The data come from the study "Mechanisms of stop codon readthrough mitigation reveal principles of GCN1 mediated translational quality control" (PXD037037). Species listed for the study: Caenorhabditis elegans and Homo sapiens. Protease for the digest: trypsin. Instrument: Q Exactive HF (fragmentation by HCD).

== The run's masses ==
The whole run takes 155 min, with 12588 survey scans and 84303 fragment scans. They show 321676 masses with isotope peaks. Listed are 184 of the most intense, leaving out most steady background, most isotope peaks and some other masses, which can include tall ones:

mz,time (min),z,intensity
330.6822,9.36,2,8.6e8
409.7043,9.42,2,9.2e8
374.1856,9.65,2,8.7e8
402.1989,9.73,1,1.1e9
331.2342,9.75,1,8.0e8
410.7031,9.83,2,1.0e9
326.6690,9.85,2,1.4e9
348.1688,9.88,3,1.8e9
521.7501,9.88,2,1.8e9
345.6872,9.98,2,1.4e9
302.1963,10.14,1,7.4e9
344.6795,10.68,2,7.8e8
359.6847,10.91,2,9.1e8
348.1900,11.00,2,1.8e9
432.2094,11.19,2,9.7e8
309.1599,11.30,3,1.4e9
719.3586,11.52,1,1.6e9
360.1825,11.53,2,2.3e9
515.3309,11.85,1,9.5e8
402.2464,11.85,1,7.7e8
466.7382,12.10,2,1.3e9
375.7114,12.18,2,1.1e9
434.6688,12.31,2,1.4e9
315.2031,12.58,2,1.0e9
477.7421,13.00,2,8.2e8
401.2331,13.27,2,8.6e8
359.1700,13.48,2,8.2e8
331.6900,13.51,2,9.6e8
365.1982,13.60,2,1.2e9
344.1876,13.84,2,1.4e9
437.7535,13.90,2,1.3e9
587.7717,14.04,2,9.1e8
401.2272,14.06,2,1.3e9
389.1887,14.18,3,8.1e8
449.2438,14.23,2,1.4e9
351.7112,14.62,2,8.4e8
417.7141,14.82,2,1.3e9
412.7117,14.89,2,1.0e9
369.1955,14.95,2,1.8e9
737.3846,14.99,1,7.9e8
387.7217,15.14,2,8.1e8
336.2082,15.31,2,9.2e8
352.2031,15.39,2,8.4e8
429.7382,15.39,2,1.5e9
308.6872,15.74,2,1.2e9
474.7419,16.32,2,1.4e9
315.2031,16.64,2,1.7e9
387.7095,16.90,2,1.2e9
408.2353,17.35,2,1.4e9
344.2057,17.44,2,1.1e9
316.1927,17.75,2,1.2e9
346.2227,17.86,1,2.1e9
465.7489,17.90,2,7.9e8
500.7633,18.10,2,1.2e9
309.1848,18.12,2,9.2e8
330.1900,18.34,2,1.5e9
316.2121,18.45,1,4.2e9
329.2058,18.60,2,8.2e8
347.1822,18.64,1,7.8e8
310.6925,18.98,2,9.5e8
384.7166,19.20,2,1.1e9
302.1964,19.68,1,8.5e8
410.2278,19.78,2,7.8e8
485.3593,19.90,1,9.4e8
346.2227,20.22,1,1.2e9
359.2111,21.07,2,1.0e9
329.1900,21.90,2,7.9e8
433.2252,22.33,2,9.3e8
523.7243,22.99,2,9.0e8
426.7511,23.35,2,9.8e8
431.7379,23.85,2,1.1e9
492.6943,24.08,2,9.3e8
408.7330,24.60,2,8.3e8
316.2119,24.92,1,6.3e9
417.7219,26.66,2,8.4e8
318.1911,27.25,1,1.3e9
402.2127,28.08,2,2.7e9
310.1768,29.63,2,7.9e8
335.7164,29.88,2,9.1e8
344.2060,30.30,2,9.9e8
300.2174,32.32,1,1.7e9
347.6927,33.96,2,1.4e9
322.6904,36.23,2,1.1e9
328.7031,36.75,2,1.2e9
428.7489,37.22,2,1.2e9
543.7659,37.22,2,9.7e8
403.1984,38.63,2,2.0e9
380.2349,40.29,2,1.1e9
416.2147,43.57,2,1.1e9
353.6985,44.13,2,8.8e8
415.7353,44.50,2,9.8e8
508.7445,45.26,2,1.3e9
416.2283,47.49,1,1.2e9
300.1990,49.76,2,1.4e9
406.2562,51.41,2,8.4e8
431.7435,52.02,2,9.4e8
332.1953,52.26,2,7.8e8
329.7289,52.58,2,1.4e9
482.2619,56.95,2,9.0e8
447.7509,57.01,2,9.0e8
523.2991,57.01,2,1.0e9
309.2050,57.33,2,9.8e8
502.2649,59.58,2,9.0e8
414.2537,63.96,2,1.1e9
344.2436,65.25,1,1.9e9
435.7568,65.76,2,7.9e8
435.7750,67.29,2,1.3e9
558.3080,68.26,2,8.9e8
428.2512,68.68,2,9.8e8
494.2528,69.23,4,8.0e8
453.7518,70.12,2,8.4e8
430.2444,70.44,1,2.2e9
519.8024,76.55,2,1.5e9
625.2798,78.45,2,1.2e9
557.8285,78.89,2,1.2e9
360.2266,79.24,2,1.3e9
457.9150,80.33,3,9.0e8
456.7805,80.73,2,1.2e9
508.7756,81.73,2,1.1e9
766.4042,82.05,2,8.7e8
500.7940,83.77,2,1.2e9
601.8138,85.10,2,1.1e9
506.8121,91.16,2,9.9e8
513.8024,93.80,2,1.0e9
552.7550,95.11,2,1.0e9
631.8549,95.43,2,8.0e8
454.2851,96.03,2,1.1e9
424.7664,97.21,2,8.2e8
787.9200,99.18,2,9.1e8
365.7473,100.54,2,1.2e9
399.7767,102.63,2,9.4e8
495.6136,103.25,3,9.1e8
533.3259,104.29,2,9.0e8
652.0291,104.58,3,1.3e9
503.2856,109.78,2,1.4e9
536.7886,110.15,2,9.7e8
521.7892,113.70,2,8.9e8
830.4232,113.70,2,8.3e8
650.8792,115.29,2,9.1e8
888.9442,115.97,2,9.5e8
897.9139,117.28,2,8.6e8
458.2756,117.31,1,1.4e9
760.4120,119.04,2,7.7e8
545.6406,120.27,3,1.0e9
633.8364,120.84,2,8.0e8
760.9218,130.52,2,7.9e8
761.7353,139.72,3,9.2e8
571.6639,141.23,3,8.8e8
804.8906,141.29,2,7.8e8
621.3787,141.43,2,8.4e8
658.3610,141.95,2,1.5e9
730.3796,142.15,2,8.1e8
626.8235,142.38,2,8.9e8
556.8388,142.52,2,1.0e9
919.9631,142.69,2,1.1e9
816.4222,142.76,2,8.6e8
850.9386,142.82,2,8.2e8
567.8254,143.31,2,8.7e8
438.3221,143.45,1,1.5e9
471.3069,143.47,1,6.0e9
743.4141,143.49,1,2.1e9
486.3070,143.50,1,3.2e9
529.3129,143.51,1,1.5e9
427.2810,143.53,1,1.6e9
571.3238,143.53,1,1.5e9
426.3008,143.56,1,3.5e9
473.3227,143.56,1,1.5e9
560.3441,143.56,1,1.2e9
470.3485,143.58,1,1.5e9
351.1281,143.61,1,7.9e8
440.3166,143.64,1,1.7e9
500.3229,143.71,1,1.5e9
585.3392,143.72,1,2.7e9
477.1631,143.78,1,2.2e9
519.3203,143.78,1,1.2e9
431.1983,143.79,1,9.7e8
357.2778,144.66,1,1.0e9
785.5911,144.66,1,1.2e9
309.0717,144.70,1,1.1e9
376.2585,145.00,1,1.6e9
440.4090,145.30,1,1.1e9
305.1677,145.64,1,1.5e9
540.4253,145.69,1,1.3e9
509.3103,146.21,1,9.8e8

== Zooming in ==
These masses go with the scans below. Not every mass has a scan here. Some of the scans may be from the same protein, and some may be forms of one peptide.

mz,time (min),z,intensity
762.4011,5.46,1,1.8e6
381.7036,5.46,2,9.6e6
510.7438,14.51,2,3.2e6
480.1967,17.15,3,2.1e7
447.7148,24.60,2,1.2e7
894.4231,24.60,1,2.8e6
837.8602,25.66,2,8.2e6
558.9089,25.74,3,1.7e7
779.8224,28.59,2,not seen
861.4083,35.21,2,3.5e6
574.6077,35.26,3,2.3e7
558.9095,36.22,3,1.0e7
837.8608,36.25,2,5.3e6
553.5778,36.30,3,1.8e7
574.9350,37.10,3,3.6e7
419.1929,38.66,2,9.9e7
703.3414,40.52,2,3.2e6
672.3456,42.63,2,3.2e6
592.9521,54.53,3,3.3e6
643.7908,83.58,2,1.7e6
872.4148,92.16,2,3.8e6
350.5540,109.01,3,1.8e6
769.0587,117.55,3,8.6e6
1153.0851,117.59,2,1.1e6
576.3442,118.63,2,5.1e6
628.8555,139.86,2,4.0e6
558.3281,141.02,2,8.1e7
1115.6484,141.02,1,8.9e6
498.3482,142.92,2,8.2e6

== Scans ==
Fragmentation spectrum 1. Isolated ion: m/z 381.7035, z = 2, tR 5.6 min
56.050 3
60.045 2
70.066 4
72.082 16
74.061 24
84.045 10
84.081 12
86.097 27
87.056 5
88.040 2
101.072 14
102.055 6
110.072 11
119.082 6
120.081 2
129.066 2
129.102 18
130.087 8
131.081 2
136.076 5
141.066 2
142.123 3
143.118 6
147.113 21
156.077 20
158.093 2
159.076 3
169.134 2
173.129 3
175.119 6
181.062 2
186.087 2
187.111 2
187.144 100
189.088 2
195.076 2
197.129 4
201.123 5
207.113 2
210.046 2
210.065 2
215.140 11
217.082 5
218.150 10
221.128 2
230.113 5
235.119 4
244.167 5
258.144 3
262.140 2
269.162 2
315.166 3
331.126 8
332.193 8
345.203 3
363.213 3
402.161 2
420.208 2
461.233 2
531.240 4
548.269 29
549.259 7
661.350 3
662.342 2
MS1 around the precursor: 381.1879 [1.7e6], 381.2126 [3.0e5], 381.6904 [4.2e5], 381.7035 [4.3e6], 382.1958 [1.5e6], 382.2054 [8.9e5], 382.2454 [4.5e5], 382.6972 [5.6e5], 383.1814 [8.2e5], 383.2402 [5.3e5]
Matched peaks: 147.113 y1, 218.150 y2, 332.193 y3, 461.233 y4, 548.269 y5, 661.350 y6, 215.140 b2, 129.102 y1-H2O, 130.087 y1-NH3, 201.123 y2-NH3, 315.166 y3-NH3, 531.240 y5-NH3, 197.129 b2-H2O, 74.061 a1, 187.144 a2, 158.093 internal-NA-CO, 186.087 internal-NA, 189.088 internal-SE-CO, 217.082 internal-SE, 331.126 internal-SEN, 402.161 internal-SENA, 60.045 imm(S), 84.045 imm(E-H2O), 84.081 imm(K-NH3), 86.097 imm(L/I), 87.056 imm(N), 102.055 imm(E)
Peptide call: TLSENAK
Match probability: 0.99

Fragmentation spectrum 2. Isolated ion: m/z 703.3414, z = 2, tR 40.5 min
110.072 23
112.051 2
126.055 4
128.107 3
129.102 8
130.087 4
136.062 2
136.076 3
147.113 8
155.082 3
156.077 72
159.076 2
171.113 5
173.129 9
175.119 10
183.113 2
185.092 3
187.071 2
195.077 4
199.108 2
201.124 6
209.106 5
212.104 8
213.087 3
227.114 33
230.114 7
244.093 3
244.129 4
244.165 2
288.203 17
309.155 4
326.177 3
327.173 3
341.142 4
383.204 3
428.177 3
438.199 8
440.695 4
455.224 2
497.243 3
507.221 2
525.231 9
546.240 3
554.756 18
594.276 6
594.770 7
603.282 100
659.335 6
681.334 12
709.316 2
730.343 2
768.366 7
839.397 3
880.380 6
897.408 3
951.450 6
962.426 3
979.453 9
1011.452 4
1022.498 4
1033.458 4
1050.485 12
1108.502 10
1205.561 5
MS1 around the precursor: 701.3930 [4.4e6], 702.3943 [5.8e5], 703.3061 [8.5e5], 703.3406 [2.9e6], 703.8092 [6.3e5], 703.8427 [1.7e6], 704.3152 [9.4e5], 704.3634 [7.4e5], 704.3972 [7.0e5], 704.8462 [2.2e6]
Matched peaks: 156.077 y1, 227.114 y2, 383.204 y4, 497.243 y5, 681.334 y7, 768.366 y8, 897.408 y9, 1011.452 y10, 1108.502 y11, 554.756 y11++, 1205.561 y12, 603.282 y12++, 201.124 b2, 880.380 y9-NH3, 440.695 y9-NH3++, 546.240 y11-NH3++, 594.276 y12-H2O++, 594.770 y12-NH3++, 183.113 b2-H2O, 173.129 a2, 171.113 internal-VA, 185.092 internal-SP, 199.108 internal-TP, 212.104 internal-PN, 244.093 internal-NE, 309.155 internal-PPN, 428.177 internal-PNES, 438.199 internal-PPNE, 455.224 internal-PSNGV, 525.231 internal-PPNES, 110.072 imm(H)
Peptide call: VTPPNESPSNGVAH
Match probability: 0.99

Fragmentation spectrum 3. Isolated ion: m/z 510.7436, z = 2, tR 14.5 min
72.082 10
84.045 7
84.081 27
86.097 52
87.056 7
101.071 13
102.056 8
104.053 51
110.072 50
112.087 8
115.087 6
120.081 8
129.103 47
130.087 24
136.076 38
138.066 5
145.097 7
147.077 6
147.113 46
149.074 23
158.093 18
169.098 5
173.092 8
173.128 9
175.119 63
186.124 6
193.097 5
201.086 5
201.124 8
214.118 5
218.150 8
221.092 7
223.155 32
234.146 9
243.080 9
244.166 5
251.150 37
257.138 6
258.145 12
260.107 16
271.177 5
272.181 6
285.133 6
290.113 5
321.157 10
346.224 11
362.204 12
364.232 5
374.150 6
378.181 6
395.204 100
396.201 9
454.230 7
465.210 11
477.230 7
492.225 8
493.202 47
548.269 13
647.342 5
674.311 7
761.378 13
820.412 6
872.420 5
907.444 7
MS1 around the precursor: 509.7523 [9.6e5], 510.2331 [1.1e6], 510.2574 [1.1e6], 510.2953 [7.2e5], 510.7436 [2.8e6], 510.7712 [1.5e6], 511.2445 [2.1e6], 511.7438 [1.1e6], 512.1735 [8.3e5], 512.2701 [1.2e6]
Matched peaks: 147.113 y1, 362.204 y3, 477.230 y4, 548.269 y5, 647.342 y6, 761.378 y7, 260.107 b2, 374.150 b3, 129.103 y1-H2O, 130.087 y1-NH3, 258.145 y2-NH3, 872.420 y8-NH3, 243.080 b2-NH3, 72.082 imm(V), 84.045 imm(Q-NH3), 84.081 imm(K-NH3), 87.056 imm(N), 101.071 imm(Q), 104.053 imm(M)
Peptide call: MQNVADSQK
Match probability: 0.99

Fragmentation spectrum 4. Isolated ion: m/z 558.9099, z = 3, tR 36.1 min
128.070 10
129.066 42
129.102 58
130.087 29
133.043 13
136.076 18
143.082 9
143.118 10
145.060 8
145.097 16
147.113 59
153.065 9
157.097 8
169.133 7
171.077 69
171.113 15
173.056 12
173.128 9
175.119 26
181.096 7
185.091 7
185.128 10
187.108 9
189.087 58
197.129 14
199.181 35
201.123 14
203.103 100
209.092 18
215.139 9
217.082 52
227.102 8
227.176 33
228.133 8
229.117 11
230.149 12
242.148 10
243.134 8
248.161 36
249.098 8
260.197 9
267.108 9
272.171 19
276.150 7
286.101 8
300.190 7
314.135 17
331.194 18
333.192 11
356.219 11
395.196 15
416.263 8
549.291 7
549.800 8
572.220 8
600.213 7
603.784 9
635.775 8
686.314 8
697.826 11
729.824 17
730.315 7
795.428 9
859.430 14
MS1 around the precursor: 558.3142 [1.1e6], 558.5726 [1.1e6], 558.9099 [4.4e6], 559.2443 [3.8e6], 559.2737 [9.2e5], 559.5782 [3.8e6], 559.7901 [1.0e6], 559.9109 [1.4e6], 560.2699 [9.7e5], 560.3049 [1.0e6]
Matched peaks: 147.113 y1, 248.161 y2, 395.196 y3, 859.430 y7, 729.824 y12++, 217.082 b2, 129.102 y1-H2O, 130.087 y1-NH3, 230.149 y2-H2O, 795.428 y7-CH4SO, 697.826 y12-CH4SO++, 286.101 b3-H2O, 189.087 a2, 133.043 imm(C(cam)), 136.076 imm(Y)
Peptide call: TDSTC[Carbamidomethyl]NHSTYIM[Oxidation]TK
Match probability: 0.99

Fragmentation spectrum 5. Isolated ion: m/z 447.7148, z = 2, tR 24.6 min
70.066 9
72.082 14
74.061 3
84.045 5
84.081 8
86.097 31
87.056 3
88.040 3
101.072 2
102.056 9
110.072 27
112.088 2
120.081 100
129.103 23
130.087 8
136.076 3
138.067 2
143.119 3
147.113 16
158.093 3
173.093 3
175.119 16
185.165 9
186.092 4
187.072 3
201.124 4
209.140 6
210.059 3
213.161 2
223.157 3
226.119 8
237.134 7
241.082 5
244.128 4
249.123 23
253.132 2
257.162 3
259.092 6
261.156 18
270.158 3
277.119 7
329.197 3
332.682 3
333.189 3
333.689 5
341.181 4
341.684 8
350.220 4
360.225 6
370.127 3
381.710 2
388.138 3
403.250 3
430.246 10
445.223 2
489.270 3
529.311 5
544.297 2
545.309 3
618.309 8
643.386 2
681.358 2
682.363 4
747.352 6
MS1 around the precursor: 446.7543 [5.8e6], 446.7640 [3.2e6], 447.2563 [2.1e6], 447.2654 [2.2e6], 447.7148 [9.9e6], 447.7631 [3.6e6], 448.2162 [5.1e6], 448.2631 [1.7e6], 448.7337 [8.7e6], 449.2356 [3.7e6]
Matched peaks: 147.113 y1, 261.156 y2, 360.225 y3, 489.270 y4, 618.309 y5, 747.352 y6, 277.119 b2, 129.103 y1-H2O, 130.087 y1-NH3, 244.128 y2-NH3, 249.123 a2, 241.082 internal-EE-H2O, 259.092 internal-EE, 370.127 internal-EEE-H2O, 388.138 internal-EEE, 72.082 imm(V), 84.045 imm(E-H2O), 84.081 imm(K-NH3), 87.056 imm(N), 102.056 imm(E), 120.081 imm(F)
Peptide call: FEEEVNK
Match probability: 0.99

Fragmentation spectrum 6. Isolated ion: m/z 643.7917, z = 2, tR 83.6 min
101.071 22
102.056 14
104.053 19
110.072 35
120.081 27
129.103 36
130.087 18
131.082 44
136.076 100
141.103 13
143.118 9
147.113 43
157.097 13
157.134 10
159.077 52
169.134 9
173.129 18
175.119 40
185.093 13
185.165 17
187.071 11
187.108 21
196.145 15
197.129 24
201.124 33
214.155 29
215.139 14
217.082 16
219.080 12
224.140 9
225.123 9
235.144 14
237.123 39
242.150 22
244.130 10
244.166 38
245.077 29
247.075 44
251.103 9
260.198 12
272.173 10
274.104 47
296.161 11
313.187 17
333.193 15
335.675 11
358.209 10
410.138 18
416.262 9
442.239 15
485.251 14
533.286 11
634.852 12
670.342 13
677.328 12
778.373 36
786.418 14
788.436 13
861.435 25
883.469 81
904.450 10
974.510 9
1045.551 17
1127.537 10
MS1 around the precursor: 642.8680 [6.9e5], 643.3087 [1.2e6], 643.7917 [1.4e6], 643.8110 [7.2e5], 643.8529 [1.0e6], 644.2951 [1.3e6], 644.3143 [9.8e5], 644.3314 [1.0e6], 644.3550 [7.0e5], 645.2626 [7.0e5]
Matched peaks: 147.113 y1, 244.166 y2, 358.209 y3, 677.328 y6, 778.373 y7, 247.075 b2, 410.138 b3, 129.103 y1-H2O, 130.087 y1-NH3, 219.080 a2, 104.053 imm(M), 120.081 imm(F), 136.076 imm(Y)
Peptide call: MDYVTGFDNPK
Match probability: 0.99

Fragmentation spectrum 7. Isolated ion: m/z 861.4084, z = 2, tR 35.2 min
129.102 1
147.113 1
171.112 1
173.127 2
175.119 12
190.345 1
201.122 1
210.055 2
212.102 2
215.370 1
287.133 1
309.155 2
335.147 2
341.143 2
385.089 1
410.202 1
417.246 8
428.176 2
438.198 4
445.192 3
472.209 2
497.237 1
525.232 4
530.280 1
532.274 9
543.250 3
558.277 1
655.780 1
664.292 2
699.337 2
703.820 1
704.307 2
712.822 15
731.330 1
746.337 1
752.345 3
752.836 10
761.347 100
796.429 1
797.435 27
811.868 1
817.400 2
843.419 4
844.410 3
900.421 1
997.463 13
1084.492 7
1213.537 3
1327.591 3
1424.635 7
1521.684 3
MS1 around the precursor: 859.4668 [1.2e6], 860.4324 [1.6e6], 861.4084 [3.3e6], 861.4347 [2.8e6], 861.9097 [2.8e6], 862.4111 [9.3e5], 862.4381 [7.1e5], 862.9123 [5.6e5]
Relative to scan 2, this peptide measures about 316.13 Da heavier. Recurring here: that scan's b2. Shifted by that mass: scan 2's y1 to 472.209 (y3 here), y2 to 543.250 (y4 here), y4 to 699.337 (y6 here), y7 to 997.463 (y9 here), y8 to 1084.492 (y10 here).
Matched peaks: 175.119 y1, 335.147 y2, 472.209 y3, 543.250 y4, 699.337 y6, 900.421 y8, 997.463 y9, 1084.492 y10, 1213.537 y11, 1327.591 y12, 664.292 y12++, 1424.635 y13, 712.822 y13++, 1521.684 y14, 761.347 y14++, 811.868 y15++, 201.122 b2, 525.232 y4-H2O, 655.780 y12-NH3++, 703.820 y13-H2O++, 704.307 y13-NH3++, 752.345 y14-H2O++, 752.836 y14-NH3++, 173.127 a2, 171.112 internal-VA, 212.102 internal-PN, 309.155 internal-PPN, 341.143 internal-PNE, 410.202 internal-TPPN, 428.176 internal-PNES, 438.198 internal-PPNE
Peptide call: VTPPNESPSNGVAHC[Carbamidomethyl]R
Match probability: 0.99

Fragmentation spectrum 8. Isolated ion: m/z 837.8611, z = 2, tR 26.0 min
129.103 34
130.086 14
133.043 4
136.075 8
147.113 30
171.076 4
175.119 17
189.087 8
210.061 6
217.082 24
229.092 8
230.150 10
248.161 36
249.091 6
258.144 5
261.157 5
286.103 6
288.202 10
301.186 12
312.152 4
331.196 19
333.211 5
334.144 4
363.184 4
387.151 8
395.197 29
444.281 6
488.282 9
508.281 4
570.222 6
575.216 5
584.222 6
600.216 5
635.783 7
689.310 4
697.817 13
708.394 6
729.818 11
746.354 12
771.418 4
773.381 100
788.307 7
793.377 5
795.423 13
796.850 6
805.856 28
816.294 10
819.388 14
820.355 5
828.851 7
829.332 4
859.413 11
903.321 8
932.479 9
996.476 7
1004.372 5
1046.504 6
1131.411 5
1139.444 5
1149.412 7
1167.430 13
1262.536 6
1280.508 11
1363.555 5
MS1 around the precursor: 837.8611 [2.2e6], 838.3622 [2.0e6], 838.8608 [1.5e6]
The same neutral mass as scan 4, at another charge, but 10 min earlier. Shared peaks include scan 4's b2, y1, y2, y3, y7 and y12++.
Matched peaks: 147.113 y1, 248.161 y2, 395.197 y3, 508.281 y4, 859.413 y7, 996.476 y8, 635.783 y10++, 729.818 y12++, 217.082 b2, 816.294 b7, 903.321 b8, 1004.372 b9, 1167.430 b10, 584.222 b10++, 1280.508 b11, 129.103 y1-H2O, 130.086 y1-NH3, 230.150 y2-H2O, 331.196 y3-CH4SO, 444.281 y4-CH4SO, 708.394 y6-CH4SO, 795.423 y7-CH4SO, 932.479 y8-CH4SO, 697.817 y12-CH4SO++, 286.103 b3-H2O, 387.151 b4-H2O, 1149.412 b10-H2O, 575.216 b10-H2O++, 1363.555 b12-CH4SO, 189.087 a2, 1139.444 a10, 805.856 parent-CH4SO++, 828.851 parent-H2O++, 829.332 parent-NH3++, 249.091 internal-M[Oxidation]T, 133.043 imm(C(cam)), 136.075 imm(Y)
Peptide call: TDSTC[Carbamidomethyl]NHSTYIM[Oxidation]TK
Match probability: 0.99

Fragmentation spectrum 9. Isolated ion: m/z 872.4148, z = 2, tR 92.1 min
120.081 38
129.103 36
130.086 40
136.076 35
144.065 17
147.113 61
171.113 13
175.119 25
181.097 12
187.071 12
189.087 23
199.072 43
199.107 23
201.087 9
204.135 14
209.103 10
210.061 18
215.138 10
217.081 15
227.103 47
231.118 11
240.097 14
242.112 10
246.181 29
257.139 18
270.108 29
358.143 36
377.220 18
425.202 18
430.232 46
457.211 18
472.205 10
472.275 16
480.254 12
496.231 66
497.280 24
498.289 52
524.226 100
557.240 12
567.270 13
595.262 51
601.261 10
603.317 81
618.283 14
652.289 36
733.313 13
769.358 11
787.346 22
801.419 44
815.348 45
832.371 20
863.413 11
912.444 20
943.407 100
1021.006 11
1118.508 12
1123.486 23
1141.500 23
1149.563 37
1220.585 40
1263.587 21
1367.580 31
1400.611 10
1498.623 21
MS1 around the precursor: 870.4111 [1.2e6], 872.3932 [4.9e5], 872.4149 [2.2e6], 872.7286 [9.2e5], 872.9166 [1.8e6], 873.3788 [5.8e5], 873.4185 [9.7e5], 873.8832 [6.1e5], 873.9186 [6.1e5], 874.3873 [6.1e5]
Matched peaks: 147.113 y1, 246.181 y2, 377.220 y3, 603.317 y5, 801.419 y7, 1149.563 y10, 1220.585 y11, 240.097 b2, 524.226 b4, 595.262 b5, 652.289 b6, 815.348 b7, 943.407 b8, 472.205 b8++, 1141.500 b10, 1367.580 b12, 1498.623 b13, 129.103 y1-H2O, 130.086 y1-NH3, 912.444 y8-NH3, 1123.486 b10-H2O, 496.231 a4, 567.270 a5, 863.413 parent-H2O++, 171.113 internal-PT-CO, 181.097 internal-PT-H2O, 199.107 internal-PT, 209.103 internal-HA, 227.103 internal-PE, 231.118 internal-MV, 358.143 internal-PEM, 425.202 internal-PTPE, 457.211 internal-PEMV, 120.081 imm(F), 136.076 imm(Y)
Peptide call: [Gln->pyro-Glu]-QQFHAGYQPTPEMVK
Match probability: 0.99

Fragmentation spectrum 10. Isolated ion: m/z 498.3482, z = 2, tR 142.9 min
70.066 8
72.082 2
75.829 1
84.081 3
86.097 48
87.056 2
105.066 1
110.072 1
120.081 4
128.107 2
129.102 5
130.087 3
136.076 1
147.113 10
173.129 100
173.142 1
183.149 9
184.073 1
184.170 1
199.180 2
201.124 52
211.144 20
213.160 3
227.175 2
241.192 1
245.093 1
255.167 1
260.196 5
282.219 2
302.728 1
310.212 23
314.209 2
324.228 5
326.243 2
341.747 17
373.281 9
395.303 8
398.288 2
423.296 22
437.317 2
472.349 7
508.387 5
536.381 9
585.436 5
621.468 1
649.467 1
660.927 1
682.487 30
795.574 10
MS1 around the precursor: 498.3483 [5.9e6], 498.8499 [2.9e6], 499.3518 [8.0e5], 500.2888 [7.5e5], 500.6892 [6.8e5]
Matched peaks: 147.113 y1, 260.196 y2, 373.281 y3, 472.349 y4, 585.436 y5, 682.487 y6, 341.747 y6++, 795.574 y7, 398.288 y7++, 201.124 b2, 314.209 b3, 129.102 y1-H2O, 130.087 y1-NH3, 173.129 a2, 183.149 internal-LP-CO, 199.180 internal-IL-CO, 211.144 internal-LP, 213.160 internal-LV, 227.175 internal-IL, 310.212 internal-PLV, 324.228 internal-ILP, 326.243 internal-LVL, 423.296 internal-LPLV, 536.381 internal-PLVLL, 70.066 imm(P), 72.082 imm(V), 84.081 imm(K-NH3), 86.097 imm(L/I)
Peptide call: SILPLVLLK
Match probability: 0.99

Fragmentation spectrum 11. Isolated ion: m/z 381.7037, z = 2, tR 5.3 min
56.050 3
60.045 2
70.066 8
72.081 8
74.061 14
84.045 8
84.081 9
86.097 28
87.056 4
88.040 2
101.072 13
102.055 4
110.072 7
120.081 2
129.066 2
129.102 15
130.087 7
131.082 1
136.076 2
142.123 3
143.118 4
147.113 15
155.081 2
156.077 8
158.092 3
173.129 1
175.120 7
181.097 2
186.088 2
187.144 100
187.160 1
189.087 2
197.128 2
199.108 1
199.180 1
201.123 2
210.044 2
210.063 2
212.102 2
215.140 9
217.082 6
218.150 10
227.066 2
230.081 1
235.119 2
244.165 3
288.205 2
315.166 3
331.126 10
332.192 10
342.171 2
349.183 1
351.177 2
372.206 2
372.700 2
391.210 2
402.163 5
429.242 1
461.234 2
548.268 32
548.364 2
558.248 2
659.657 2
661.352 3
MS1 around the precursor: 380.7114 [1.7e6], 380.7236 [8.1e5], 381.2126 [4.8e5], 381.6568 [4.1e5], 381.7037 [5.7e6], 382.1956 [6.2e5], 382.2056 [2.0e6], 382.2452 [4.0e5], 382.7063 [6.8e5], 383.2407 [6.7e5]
Same precursor as scan 1 and at about the same time. Recurring here: scan 1's b2, y1, y2, y3, y4, y5 and y6.
Matched peaks: 147.113 y1, 218.150 y2, 332.192 y3, 461.234 y4, 548.268 y5, 661.352 y6, 215.140 b2, 129.102 y1-H2O, 130.087 y1-NH3, 201.123 y2-NH3, 315.166 y3-NH3, 197.128 b2-H2O, 74.061 a1, 187.144 a2, 372.700 parent-H2O++, 158.092 internal-NA-CO, 186.088 internal-NA, 189.087 internal-SE-CO, 217.082 internal-SE, 331.126 internal-SEN, 402.163 internal-SENA, 60.045 imm(S), 84.045 imm(E-H2O), 84.081 imm(K-NH3), 86.097 imm(L/I), 87.056 imm(N), 102.055 imm(E)
Peptide call: TLSENAK
Match probability: 0.99

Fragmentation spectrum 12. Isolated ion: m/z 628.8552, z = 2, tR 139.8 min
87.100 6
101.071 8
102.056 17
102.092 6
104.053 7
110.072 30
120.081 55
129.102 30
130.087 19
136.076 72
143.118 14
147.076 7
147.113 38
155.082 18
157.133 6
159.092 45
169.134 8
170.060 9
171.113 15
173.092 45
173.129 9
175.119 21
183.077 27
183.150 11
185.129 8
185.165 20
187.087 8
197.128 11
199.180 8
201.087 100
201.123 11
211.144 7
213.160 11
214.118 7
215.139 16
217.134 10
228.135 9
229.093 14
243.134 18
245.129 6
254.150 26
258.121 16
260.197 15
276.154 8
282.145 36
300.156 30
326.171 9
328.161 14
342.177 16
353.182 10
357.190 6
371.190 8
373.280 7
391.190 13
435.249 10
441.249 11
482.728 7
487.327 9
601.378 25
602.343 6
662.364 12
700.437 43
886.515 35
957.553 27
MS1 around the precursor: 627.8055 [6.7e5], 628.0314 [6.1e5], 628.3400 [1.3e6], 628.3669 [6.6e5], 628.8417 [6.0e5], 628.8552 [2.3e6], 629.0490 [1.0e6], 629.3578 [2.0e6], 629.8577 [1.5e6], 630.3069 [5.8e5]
Matched peaks: 147.113 y1, 260.197 y2, 373.280 y3, 487.327 y4, 700.437 y6, 886.515 y7, 957.553 y8, 201.087 b2, 300.156 b3, 371.190 b4, 129.102 y1-H2O, 130.087 y1-NH3, 435.249 y7-NH3++, 183.077 b2-H2O, 282.145 b3-H2O, 353.182 b4-H2O, 102.056 a1, 173.092 a2, 143.118 internal-AV-CO, 171.113 internal-AV, 214.118 internal-VN, 228.135 internal-NL, 229.093 internal-NN, 328.161 internal-VNN, 342.177 internal-NNL, 357.190 internal-VAW, 441.249 internal-VNNL, 159.092 imm(W)
Peptide call: EAVAWVNNLLK
Match probability: 0.99

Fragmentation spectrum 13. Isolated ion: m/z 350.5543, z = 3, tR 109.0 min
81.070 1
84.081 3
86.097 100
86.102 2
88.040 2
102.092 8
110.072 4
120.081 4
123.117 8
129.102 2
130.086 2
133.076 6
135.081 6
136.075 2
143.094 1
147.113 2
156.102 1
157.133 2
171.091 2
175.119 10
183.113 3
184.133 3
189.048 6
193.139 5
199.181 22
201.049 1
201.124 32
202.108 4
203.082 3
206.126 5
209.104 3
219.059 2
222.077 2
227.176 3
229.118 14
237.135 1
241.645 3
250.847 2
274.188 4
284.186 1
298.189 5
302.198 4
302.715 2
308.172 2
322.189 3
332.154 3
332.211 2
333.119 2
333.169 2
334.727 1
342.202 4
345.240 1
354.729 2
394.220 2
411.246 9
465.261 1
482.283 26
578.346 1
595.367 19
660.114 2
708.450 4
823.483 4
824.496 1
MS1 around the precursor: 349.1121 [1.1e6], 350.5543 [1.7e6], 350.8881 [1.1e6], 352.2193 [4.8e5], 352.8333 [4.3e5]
Matched peaks: 175.119 y1, 274.188 y2, 411.246 y3, 206.126 y3++, 482.283 y4, 241.645 y4++, 595.367 y5, 298.189 y5++, 708.450 y6, 354.729 y6++, 823.483 y7, 227.176 b2, 342.202 b3, 394.220 y3-NH3, 465.261 y4-NH3, 578.346 y5-NH3, 199.181 a2, 201.124 internal-ID-CO, 209.104 internal-AH, 229.118 internal-ID, 237.135 internal-HV, 308.172 internal-AHV, 322.189 internal-LAH, 86.097 imm(L/I), 88.040 imm(D), 110.072 imm(H)
Peptide call: LIDLLAHVR
Match probability: 0.99

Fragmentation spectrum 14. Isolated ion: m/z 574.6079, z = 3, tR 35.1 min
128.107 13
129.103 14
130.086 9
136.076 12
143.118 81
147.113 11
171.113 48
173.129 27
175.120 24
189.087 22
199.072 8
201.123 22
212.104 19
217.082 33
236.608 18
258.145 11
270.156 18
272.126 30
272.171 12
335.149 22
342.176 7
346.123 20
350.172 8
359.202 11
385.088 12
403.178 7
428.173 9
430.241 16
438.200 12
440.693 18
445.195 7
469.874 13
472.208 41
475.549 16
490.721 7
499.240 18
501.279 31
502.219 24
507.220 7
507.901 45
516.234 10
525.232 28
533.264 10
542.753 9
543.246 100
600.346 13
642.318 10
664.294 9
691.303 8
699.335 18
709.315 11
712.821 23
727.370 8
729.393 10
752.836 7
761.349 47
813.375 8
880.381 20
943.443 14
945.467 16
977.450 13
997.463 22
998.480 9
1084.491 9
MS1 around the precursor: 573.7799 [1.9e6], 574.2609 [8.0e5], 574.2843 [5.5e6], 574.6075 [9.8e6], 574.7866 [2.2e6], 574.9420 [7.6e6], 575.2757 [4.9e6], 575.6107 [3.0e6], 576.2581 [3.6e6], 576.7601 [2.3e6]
The same neutral mass as scan 7, at another charge and at about the same time. Shared peaks include scan 7's y3, y4, y6, y9, y10, y12++, y13++ and y14++.
Matched peaks: 175.120 y1, 335.149 y2, 472.208 y3, 236.608 y3++, 543.246 y4, 272.126 y4++, 642.318 y5, 699.335 y6, 350.172 y6++, 813.375 y7, 997.463 y9, 499.240 y9++, 1084.491 y10, 542.753 y10++, 664.294 y12++, 712.821 y13++, 475.549 y13+++, 761.349 y14++, 507.901 y14+++, 201.123 b2, 525.232 y4-H2O, 490.721 y9-NH3++, 752.836 y14-NH3++, 173.129 a2, 342.176 internal-NGVA, 438.200 internal-PPNE
Peptide call: VTPPNESPSNGVAHC[Carbamidomethyl]R
Match probability: 0.99

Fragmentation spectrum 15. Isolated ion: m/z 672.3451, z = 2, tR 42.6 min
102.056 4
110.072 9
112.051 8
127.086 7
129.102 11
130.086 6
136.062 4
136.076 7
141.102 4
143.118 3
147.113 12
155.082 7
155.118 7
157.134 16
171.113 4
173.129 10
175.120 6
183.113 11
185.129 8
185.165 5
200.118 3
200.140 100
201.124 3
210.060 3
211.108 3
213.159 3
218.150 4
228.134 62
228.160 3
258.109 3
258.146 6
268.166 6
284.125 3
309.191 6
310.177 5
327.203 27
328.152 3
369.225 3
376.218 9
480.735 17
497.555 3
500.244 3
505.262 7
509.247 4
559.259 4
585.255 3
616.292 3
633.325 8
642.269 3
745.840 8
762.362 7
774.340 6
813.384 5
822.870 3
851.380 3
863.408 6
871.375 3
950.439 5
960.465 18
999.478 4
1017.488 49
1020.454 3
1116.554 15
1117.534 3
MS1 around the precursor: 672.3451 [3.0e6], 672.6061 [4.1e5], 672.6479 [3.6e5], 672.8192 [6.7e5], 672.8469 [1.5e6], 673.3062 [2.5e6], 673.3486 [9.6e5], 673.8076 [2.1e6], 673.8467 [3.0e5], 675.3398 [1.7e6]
Matched peaks: 147.113 y1, 218.150 y2, 376.218 y4, 505.262 y5, 633.325 y6, 762.362 y7, 863.408 y8, 960.465 y9, 480.735 y9++, 1017.488 y10, 509.247 y10++, 1116.554 y11, 228.134 b2, 327.203 b3, 129.102 y1-H2O, 130.086 y1-NH3, 201.124 y2-NH3, 616.292 y6-NH3, 999.478 y10-H2O, 500.244 y10-H2O++, 211.108 b2-NH3, 309.191 b3-H2O, 310.177 b3-NH3, 200.140 a2, 127.086 internal-GP-CO, 155.082 internal-GP, 185.165 internal-LV-CO, 213.159 internal-LV, 258.109 internal-EQ, 328.152 internal-PTE, 585.255 internal-PTEQE, 102.056 imm(E)
Peptide call: NLVGPTEQESAAK
Match probability: 0.99

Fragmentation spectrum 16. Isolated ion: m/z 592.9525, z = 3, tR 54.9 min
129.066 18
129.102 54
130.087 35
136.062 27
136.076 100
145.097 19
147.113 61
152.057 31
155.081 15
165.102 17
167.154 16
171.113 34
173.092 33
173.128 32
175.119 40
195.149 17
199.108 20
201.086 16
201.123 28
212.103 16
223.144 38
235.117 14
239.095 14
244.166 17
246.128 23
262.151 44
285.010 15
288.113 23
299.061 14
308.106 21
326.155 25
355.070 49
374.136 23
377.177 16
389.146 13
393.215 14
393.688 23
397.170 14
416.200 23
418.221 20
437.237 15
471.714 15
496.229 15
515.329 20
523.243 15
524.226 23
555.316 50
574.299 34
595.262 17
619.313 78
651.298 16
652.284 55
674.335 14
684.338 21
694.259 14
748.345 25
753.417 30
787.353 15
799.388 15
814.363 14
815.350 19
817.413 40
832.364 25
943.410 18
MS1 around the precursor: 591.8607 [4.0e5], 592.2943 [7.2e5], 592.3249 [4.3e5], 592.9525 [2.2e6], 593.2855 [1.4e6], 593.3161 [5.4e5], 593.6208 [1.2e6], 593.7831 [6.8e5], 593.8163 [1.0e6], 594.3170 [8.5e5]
Matched peaks: 147.113 y1, 393.215 y3, 619.313 y5, 817.413 y7, 832.364 b7, 129.102 y1-H2O, 130.087 y1-NH3, 555.316 y5-CH4SO, 753.417 y7-CH4SO, 523.243 b4-H2O, 524.226 b4-NH3, 595.262 b5-NH3, 651.298 b6-H2O, 652.284 b6-NH3, 326.155 b6-H2O++, 814.363 b7-H2O, 815.350 b7-NH3, 943.410 b8-NH3, 471.714 b8-H2O++, 374.136 internal-PEM[Oxidation], 136.076 imm(Y)
Peptide call: QQFHAGYQPTPEM[Oxidation]VK
Match probability: 0.90

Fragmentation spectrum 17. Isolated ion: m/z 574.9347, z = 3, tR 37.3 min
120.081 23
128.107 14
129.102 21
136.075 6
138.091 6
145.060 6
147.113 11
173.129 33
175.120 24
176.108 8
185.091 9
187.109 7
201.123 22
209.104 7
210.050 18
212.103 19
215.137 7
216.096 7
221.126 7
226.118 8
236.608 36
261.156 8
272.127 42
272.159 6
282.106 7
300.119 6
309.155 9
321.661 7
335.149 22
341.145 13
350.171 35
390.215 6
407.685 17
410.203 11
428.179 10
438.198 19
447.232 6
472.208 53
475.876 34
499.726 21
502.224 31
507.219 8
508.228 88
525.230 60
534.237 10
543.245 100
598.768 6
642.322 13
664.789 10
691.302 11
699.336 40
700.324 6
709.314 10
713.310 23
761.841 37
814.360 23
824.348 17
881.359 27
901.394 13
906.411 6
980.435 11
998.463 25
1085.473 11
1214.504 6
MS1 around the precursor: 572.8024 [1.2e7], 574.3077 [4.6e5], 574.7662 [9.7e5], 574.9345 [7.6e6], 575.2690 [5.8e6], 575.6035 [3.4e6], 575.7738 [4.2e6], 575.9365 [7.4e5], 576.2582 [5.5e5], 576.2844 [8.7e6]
Against scan 7, the neutral mass is about 0.98 Da heavier. Shared peaks include scan 7's b2, y1, y2, y3, y4 and y6. Shifted by that mass, divided by the ion's charge: that scan's y8 to 901.394, y10 to 1085.473, y12++ to 664.789, y13++ to 713.310, y14++ to 761.841.
Matched peaks: 175.120 y1, 335.149 y2, 472.208 y3, 236.608 y3++, 543.245 y4, 272.127 y4++, 642.322 y5, 321.661 y5++, 699.336 y6, 350.171 y6++, 814.360 y7, 407.685 y7++, 901.394 y8, 499.726 y9++, 1085.473 y10, 664.789 y12++, 713.310 y13++, 475.876 y13+++, 761.841 y14++, 508.228 y14+++, 201.123 b2, 980.435 y9-H2O, 534.237 y10-H2O++, 598.768 y11-H2O++, 173.129 a2, 185.091 internal-SP, 209.104 internal-AH, 212.103 internal-PN, 282.106 internal-PSN[Deamidated]-H2O, 300.119 internal-PSN[Deamidated], 309.155 internal-PPN, 341.145 internal-PNE, 410.203 internal-TPPN, 428.179 internal-PNES, 438.198 internal-PPNE, 525.230 internal-PPNES
Peptide call: VTPPNESPSN[Deamidated]GVAHC[Carbamidomethyl]R
Match probability: 0.99

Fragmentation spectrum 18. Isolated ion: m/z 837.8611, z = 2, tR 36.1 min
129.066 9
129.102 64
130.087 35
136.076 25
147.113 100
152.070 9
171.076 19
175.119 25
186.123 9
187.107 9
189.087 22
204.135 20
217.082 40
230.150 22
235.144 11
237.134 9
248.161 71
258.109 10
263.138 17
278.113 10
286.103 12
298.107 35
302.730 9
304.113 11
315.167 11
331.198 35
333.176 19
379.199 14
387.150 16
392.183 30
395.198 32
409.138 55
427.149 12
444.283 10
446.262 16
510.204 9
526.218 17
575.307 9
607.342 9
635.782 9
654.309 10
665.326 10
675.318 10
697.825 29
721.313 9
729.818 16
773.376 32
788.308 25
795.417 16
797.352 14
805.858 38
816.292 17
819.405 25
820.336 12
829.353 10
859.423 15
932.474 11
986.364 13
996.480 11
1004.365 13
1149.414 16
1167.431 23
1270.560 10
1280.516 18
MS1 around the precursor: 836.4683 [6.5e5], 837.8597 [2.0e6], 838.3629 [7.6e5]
The same precursor as scan 8, but 10 min later. Shared peaks include that scan's b11, y1, y2, y3, y7, y8, y10++ and y12++.
Matched peaks: 147.113 y1, 248.161 y2, 395.198 y3, 859.423 y7, 996.480 y8, 1270.560 y10, 635.782 y10++, 729.818 y12++, 217.082 b2, 304.113 b3, 816.292 b7, 1004.365 b9, 1167.431 b10, 1280.516 b11, 129.102 y1-H2O, 130.087 y1-NH3, 230.150 y2-H2O, 331.198 y3-CH4SO, 444.283 y4-CH4SO, 607.342 y5-CH4SO, 654.309 y5-NH3, 697.825 y12-CH4SO++, 721.313 y12-NH3++, 286.103 b3-H2O, 387.150 b4-H2O, 986.364 b9-H2O, 1149.414 b10-H2O, 189.087 a2, 805.858 parent-CH4SO++, 829.353 parent-NH3++, 136.076 imm(Y)
Peptide call: TDSTC[Carbamidomethyl]NHSTYIM[Oxidation]TK
Match probability: 0.99

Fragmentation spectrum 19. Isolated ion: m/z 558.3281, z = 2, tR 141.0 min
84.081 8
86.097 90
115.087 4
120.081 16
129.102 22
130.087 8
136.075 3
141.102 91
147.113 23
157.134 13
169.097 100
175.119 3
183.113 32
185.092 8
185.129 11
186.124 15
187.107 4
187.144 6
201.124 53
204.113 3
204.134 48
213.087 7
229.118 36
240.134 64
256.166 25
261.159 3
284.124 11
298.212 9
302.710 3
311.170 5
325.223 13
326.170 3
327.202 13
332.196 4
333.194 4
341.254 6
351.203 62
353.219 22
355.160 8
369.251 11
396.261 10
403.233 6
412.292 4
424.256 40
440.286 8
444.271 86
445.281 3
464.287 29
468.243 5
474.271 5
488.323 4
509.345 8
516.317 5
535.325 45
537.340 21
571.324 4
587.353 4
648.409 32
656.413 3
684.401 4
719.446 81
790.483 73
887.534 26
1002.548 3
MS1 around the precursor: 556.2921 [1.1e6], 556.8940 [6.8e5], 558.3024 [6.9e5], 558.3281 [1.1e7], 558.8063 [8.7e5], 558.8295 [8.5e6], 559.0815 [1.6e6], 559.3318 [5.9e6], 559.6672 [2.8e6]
Matched peaks: 147.113 y1, 204.134 y2, 351.203 y3, 464.287 y4, 535.325 y5, 648.409 y6, 719.446 y7, 790.483 y8, 887.534 y9, 444.271 y9++, 229.118 b2, 326.170 b3, 468.243 b5, 129.102 y1-H2O, 130.087 y1-NH3, 186.124 y2-H2O, 187.107 y2-NH3, 333.194 y3-H2O, 201.124 a2, 141.102 internal-PA-CO, 157.134 internal-AL-CO, 169.097 internal-PA, 185.092 internal-DP-CO, 185.129 internal-AL, 213.087 internal-DP, 240.134 internal-PAA, 256.166 internal-AAL, 261.159 internal-LF, 284.124 internal-DPA, 298.212 internal-LAL, 327.202 internal-AALA, 332.196 internal-ALF, 353.219 internal-PAAL, 355.160 internal-DPAA, 369.251 internal-ALAL, 424.256 internal-PAALA, 445.281 internal-LALF, 537.340 internal-PAALAL, 84.081 imm(K-NH3), 86.097 imm(L/I), 120.081 imm(F)
Peptide call: LDPAALALFGK
Match probability: 0.99

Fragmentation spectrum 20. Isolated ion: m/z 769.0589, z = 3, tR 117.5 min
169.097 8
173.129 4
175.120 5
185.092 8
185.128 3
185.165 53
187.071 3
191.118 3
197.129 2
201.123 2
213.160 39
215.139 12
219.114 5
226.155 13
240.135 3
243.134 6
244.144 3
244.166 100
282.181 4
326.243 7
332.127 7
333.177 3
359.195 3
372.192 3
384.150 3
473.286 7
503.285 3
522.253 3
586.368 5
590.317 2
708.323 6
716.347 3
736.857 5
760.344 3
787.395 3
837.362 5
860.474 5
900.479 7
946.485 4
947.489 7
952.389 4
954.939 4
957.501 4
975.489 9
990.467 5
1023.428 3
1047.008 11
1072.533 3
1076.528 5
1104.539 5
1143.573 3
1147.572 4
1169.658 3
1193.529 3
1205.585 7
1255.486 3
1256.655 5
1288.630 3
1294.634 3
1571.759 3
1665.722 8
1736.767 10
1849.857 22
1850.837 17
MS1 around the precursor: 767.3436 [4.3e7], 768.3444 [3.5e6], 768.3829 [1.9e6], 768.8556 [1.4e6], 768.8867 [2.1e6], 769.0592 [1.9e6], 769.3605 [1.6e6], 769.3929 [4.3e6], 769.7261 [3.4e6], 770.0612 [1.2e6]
Matched peaks: 244.166 y2, 359.195 y3, 522.253 y4, 708.323 y6, 837.362 y7, 952.389 y8, 1023.428 y9, 1193.529 y11, 954.939 y17++, 990.467 y18++, 1047.008 y19++, 213.160 b2, 326.243 b3, 1169.658 b11, 226.155 y2-H2O, 185.165 a2, 185.128 internal-LA, 187.071 internal-AD, 197.129 internal-TL-H2O, 215.139 internal-TL
Peptide call: LVLATTLREDGLADEGEYDPK
Match probability: 0.99

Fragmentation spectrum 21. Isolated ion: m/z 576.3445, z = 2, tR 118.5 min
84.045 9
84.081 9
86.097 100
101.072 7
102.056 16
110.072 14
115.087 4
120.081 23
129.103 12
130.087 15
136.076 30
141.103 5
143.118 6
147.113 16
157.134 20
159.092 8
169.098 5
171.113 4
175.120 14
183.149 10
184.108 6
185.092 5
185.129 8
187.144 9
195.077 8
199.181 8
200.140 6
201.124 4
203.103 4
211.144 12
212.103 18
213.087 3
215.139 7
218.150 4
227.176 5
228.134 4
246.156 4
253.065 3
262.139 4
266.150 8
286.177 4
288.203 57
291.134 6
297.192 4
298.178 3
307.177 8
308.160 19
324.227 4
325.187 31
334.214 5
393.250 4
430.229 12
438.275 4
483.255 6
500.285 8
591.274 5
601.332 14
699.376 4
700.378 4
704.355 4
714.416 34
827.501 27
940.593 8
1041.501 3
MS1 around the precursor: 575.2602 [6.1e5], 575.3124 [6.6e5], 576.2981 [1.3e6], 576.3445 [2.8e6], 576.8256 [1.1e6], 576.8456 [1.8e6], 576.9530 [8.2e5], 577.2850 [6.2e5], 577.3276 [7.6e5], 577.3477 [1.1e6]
Matched peaks: 175.120 y1, 288.203 y2, 500.285 y4, 601.332 y5, 714.416 y6, 827.501 y7, 940.593 y8, 212.103 b2, 325.187 b3, 438.275 b4, 483.255 y4-NH3, 195.077 b2-NH3, 307.177 b3-H2O, 308.160 b3-NH3, 184.108 a2, 297.192 a3, 183.149 internal-PL-CO, 185.092 internal-PD-CO, 187.144 internal-IT-CO, 199.181 internal-LI-CO, 211.144 internal-PL, 213.087 internal-PD, 215.139 internal-IT, 227.176 internal-LI, 324.227 internal-PLI, 86.097 imm(L/I)
Peptide call: NPLIITPDLR
Match probability: 0.99

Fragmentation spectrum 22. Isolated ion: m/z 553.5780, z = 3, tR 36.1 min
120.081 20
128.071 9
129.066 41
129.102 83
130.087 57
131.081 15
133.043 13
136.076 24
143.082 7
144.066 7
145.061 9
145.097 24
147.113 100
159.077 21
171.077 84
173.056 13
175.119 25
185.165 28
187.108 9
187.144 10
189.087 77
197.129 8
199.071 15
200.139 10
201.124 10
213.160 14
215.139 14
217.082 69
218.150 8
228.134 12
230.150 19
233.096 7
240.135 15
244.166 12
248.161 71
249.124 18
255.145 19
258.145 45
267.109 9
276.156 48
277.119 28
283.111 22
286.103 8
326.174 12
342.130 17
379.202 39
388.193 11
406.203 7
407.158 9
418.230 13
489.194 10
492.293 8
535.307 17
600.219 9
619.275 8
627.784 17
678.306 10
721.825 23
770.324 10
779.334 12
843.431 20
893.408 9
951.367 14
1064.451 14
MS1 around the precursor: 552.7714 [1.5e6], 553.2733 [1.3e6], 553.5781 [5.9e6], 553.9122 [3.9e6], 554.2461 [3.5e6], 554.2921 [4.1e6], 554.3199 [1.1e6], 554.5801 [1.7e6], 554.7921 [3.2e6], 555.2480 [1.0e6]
Compared with scan 8, this peptide measures about 16.00 Da lighter. Recurring here: scan 8's b2, y1 and y2. Shifted by that mass, divided by the ion's charge: that scan's y3 to 379.202, y7 to 843.431, y10++ to 627.784, y12++ to 721.825.
Matched peaks: 147.113 y1, 248.161 y2, 379.202 y3, 843.431 y7, 627.784 y10++, 678.306 y11++, 721.825 y12++, 779.334 y13++, 217.082 b2, 129.102 y1-H2O, 130.087 y1-NH3, 230.150 y2-H2O, 619.275 y10-NH3++, 199.071 b2-H2O, 286.103 b3-H2O, 189.087 a2, 233.096 internal-MT, 133.043 imm(C(cam)), 136.076 imm(Y)
Peptide call: TDSTC[Carbamidomethyl]NHSTYIMTK
Match probability: 0.99

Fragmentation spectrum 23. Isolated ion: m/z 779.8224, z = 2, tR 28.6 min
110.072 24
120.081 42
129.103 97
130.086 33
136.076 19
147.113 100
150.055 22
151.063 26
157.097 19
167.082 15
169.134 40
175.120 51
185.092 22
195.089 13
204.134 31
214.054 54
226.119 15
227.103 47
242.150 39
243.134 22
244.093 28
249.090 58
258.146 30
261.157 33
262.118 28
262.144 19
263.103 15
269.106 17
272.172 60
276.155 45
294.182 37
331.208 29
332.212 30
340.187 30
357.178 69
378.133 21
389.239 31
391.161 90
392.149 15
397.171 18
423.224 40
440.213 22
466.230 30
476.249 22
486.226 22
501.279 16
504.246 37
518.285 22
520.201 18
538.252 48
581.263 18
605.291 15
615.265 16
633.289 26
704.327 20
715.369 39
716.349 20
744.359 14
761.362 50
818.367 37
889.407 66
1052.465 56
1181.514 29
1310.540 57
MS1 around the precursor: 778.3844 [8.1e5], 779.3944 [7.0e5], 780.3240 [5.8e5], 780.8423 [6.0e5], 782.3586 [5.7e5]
Matched peaks: 175.120 y1, 272.172 y2, 704.327 y6, 818.367 y7, 889.407 y8, 1052.465 y9, 1181.514 y10, 1310.540 y11, 249.090 b2, 378.133 b3, 185.092 b2-CH4SO, 136.076 imm(Y)
Peptide call: TM[Oxidation]EEYANSESEPR
Match probability: 0.99

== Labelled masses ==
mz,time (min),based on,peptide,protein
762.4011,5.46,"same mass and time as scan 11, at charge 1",TLSENAK,far-6
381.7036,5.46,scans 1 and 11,TLSENAK,far-6
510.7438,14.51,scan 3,MQNVADSQK,hpo-27
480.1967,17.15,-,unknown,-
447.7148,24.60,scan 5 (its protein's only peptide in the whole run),FEEEVNK,pfd-6 (rests on one peptide)
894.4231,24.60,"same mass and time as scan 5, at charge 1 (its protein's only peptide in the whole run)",FEEEVNK,pfd-6 (rests on one peptide)
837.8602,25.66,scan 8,TDSTC[Carbamidomethyl]NHSTYIM[Oxidation]TK,ule-4
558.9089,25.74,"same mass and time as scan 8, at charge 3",TDSTC[Carbamidomethyl]NHSTYIM[Oxidation]TK,ule-4
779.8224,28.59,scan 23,TM[Oxidation]EEYANSESEPR,hpo-27
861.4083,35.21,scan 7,VTPPNESPSNGVAHC[Carbamidomethyl]R,ule-4
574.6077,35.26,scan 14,VTPPNESPSNGVAHC[Carbamidomethyl]R,ule-4
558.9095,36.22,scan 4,TDSTC[Carbamidomethyl]NHSTYIM[Oxidation]TK,ule-4
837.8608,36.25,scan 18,TDSTC[Carbamidomethyl]NHSTYIM[Oxidation]TK,ule-4
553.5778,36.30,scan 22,TDSTC[Carbamidomethyl]NHSTYIMTK,ule-4
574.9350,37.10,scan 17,VTPPNESPSN[Deamidated]GVAHC[Carbamidomethyl]R,ule-4
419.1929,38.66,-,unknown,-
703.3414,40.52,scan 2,VTPPNESPSNGVAH,ule-4
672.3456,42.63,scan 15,NLVGPTEQESAAK,hpo-27
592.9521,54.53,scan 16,QQFHAGYQPTPEM[Oxidation]VK,far-6
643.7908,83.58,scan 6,MDYVTGFDNPK,hpo-27
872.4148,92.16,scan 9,[Gln->pyro-Glu]-QQFHAGYQPTPEMVK,far-6
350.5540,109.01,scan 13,LIDLLAHVR,hpo-27
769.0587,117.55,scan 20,LVLATTLREDGLADEGEYDPK,rpb-8
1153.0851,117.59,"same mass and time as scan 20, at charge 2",LVLATTLREDGLADEGEYDPK,rpb-8
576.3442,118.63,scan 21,NPLIITPDLR,hpo-27
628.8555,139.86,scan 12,EAVAWVNNLLK,ebp-2
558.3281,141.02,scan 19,LDPAALALFGK,far-6
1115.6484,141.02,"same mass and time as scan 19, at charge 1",LDPAALALFGK,far-6
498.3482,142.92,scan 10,SILPLVLLK,hpo-27

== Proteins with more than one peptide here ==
- Scans 1, 9, 11, 16 and 19: 3 peptides of Fatty-acid and retinol-binding protein 1 (far-6, Q9XUB7). These scans cover residues 103-113, 123-137 and 149-155 of its 184 residues.
- Scans 2, 4, 7, 8, 14, 17, 18 and 22: 3 peptides of UPF0375 protein ule-4 (ule-4, O62053). These scans cover residues 53-82 of its 111 residues.
- Scans 3, 6, 10, 13, 15, 21 and 23: 7 peptides of Maestro heat-like repeat-containing protein family member 1 homolog (hpo-27, K8ERU3). These scans cover residues 392-400, 475-487, 559-569, 1090-1098, 1368-1377, 1447-1459 and 1571-1579 of its 1768 residues.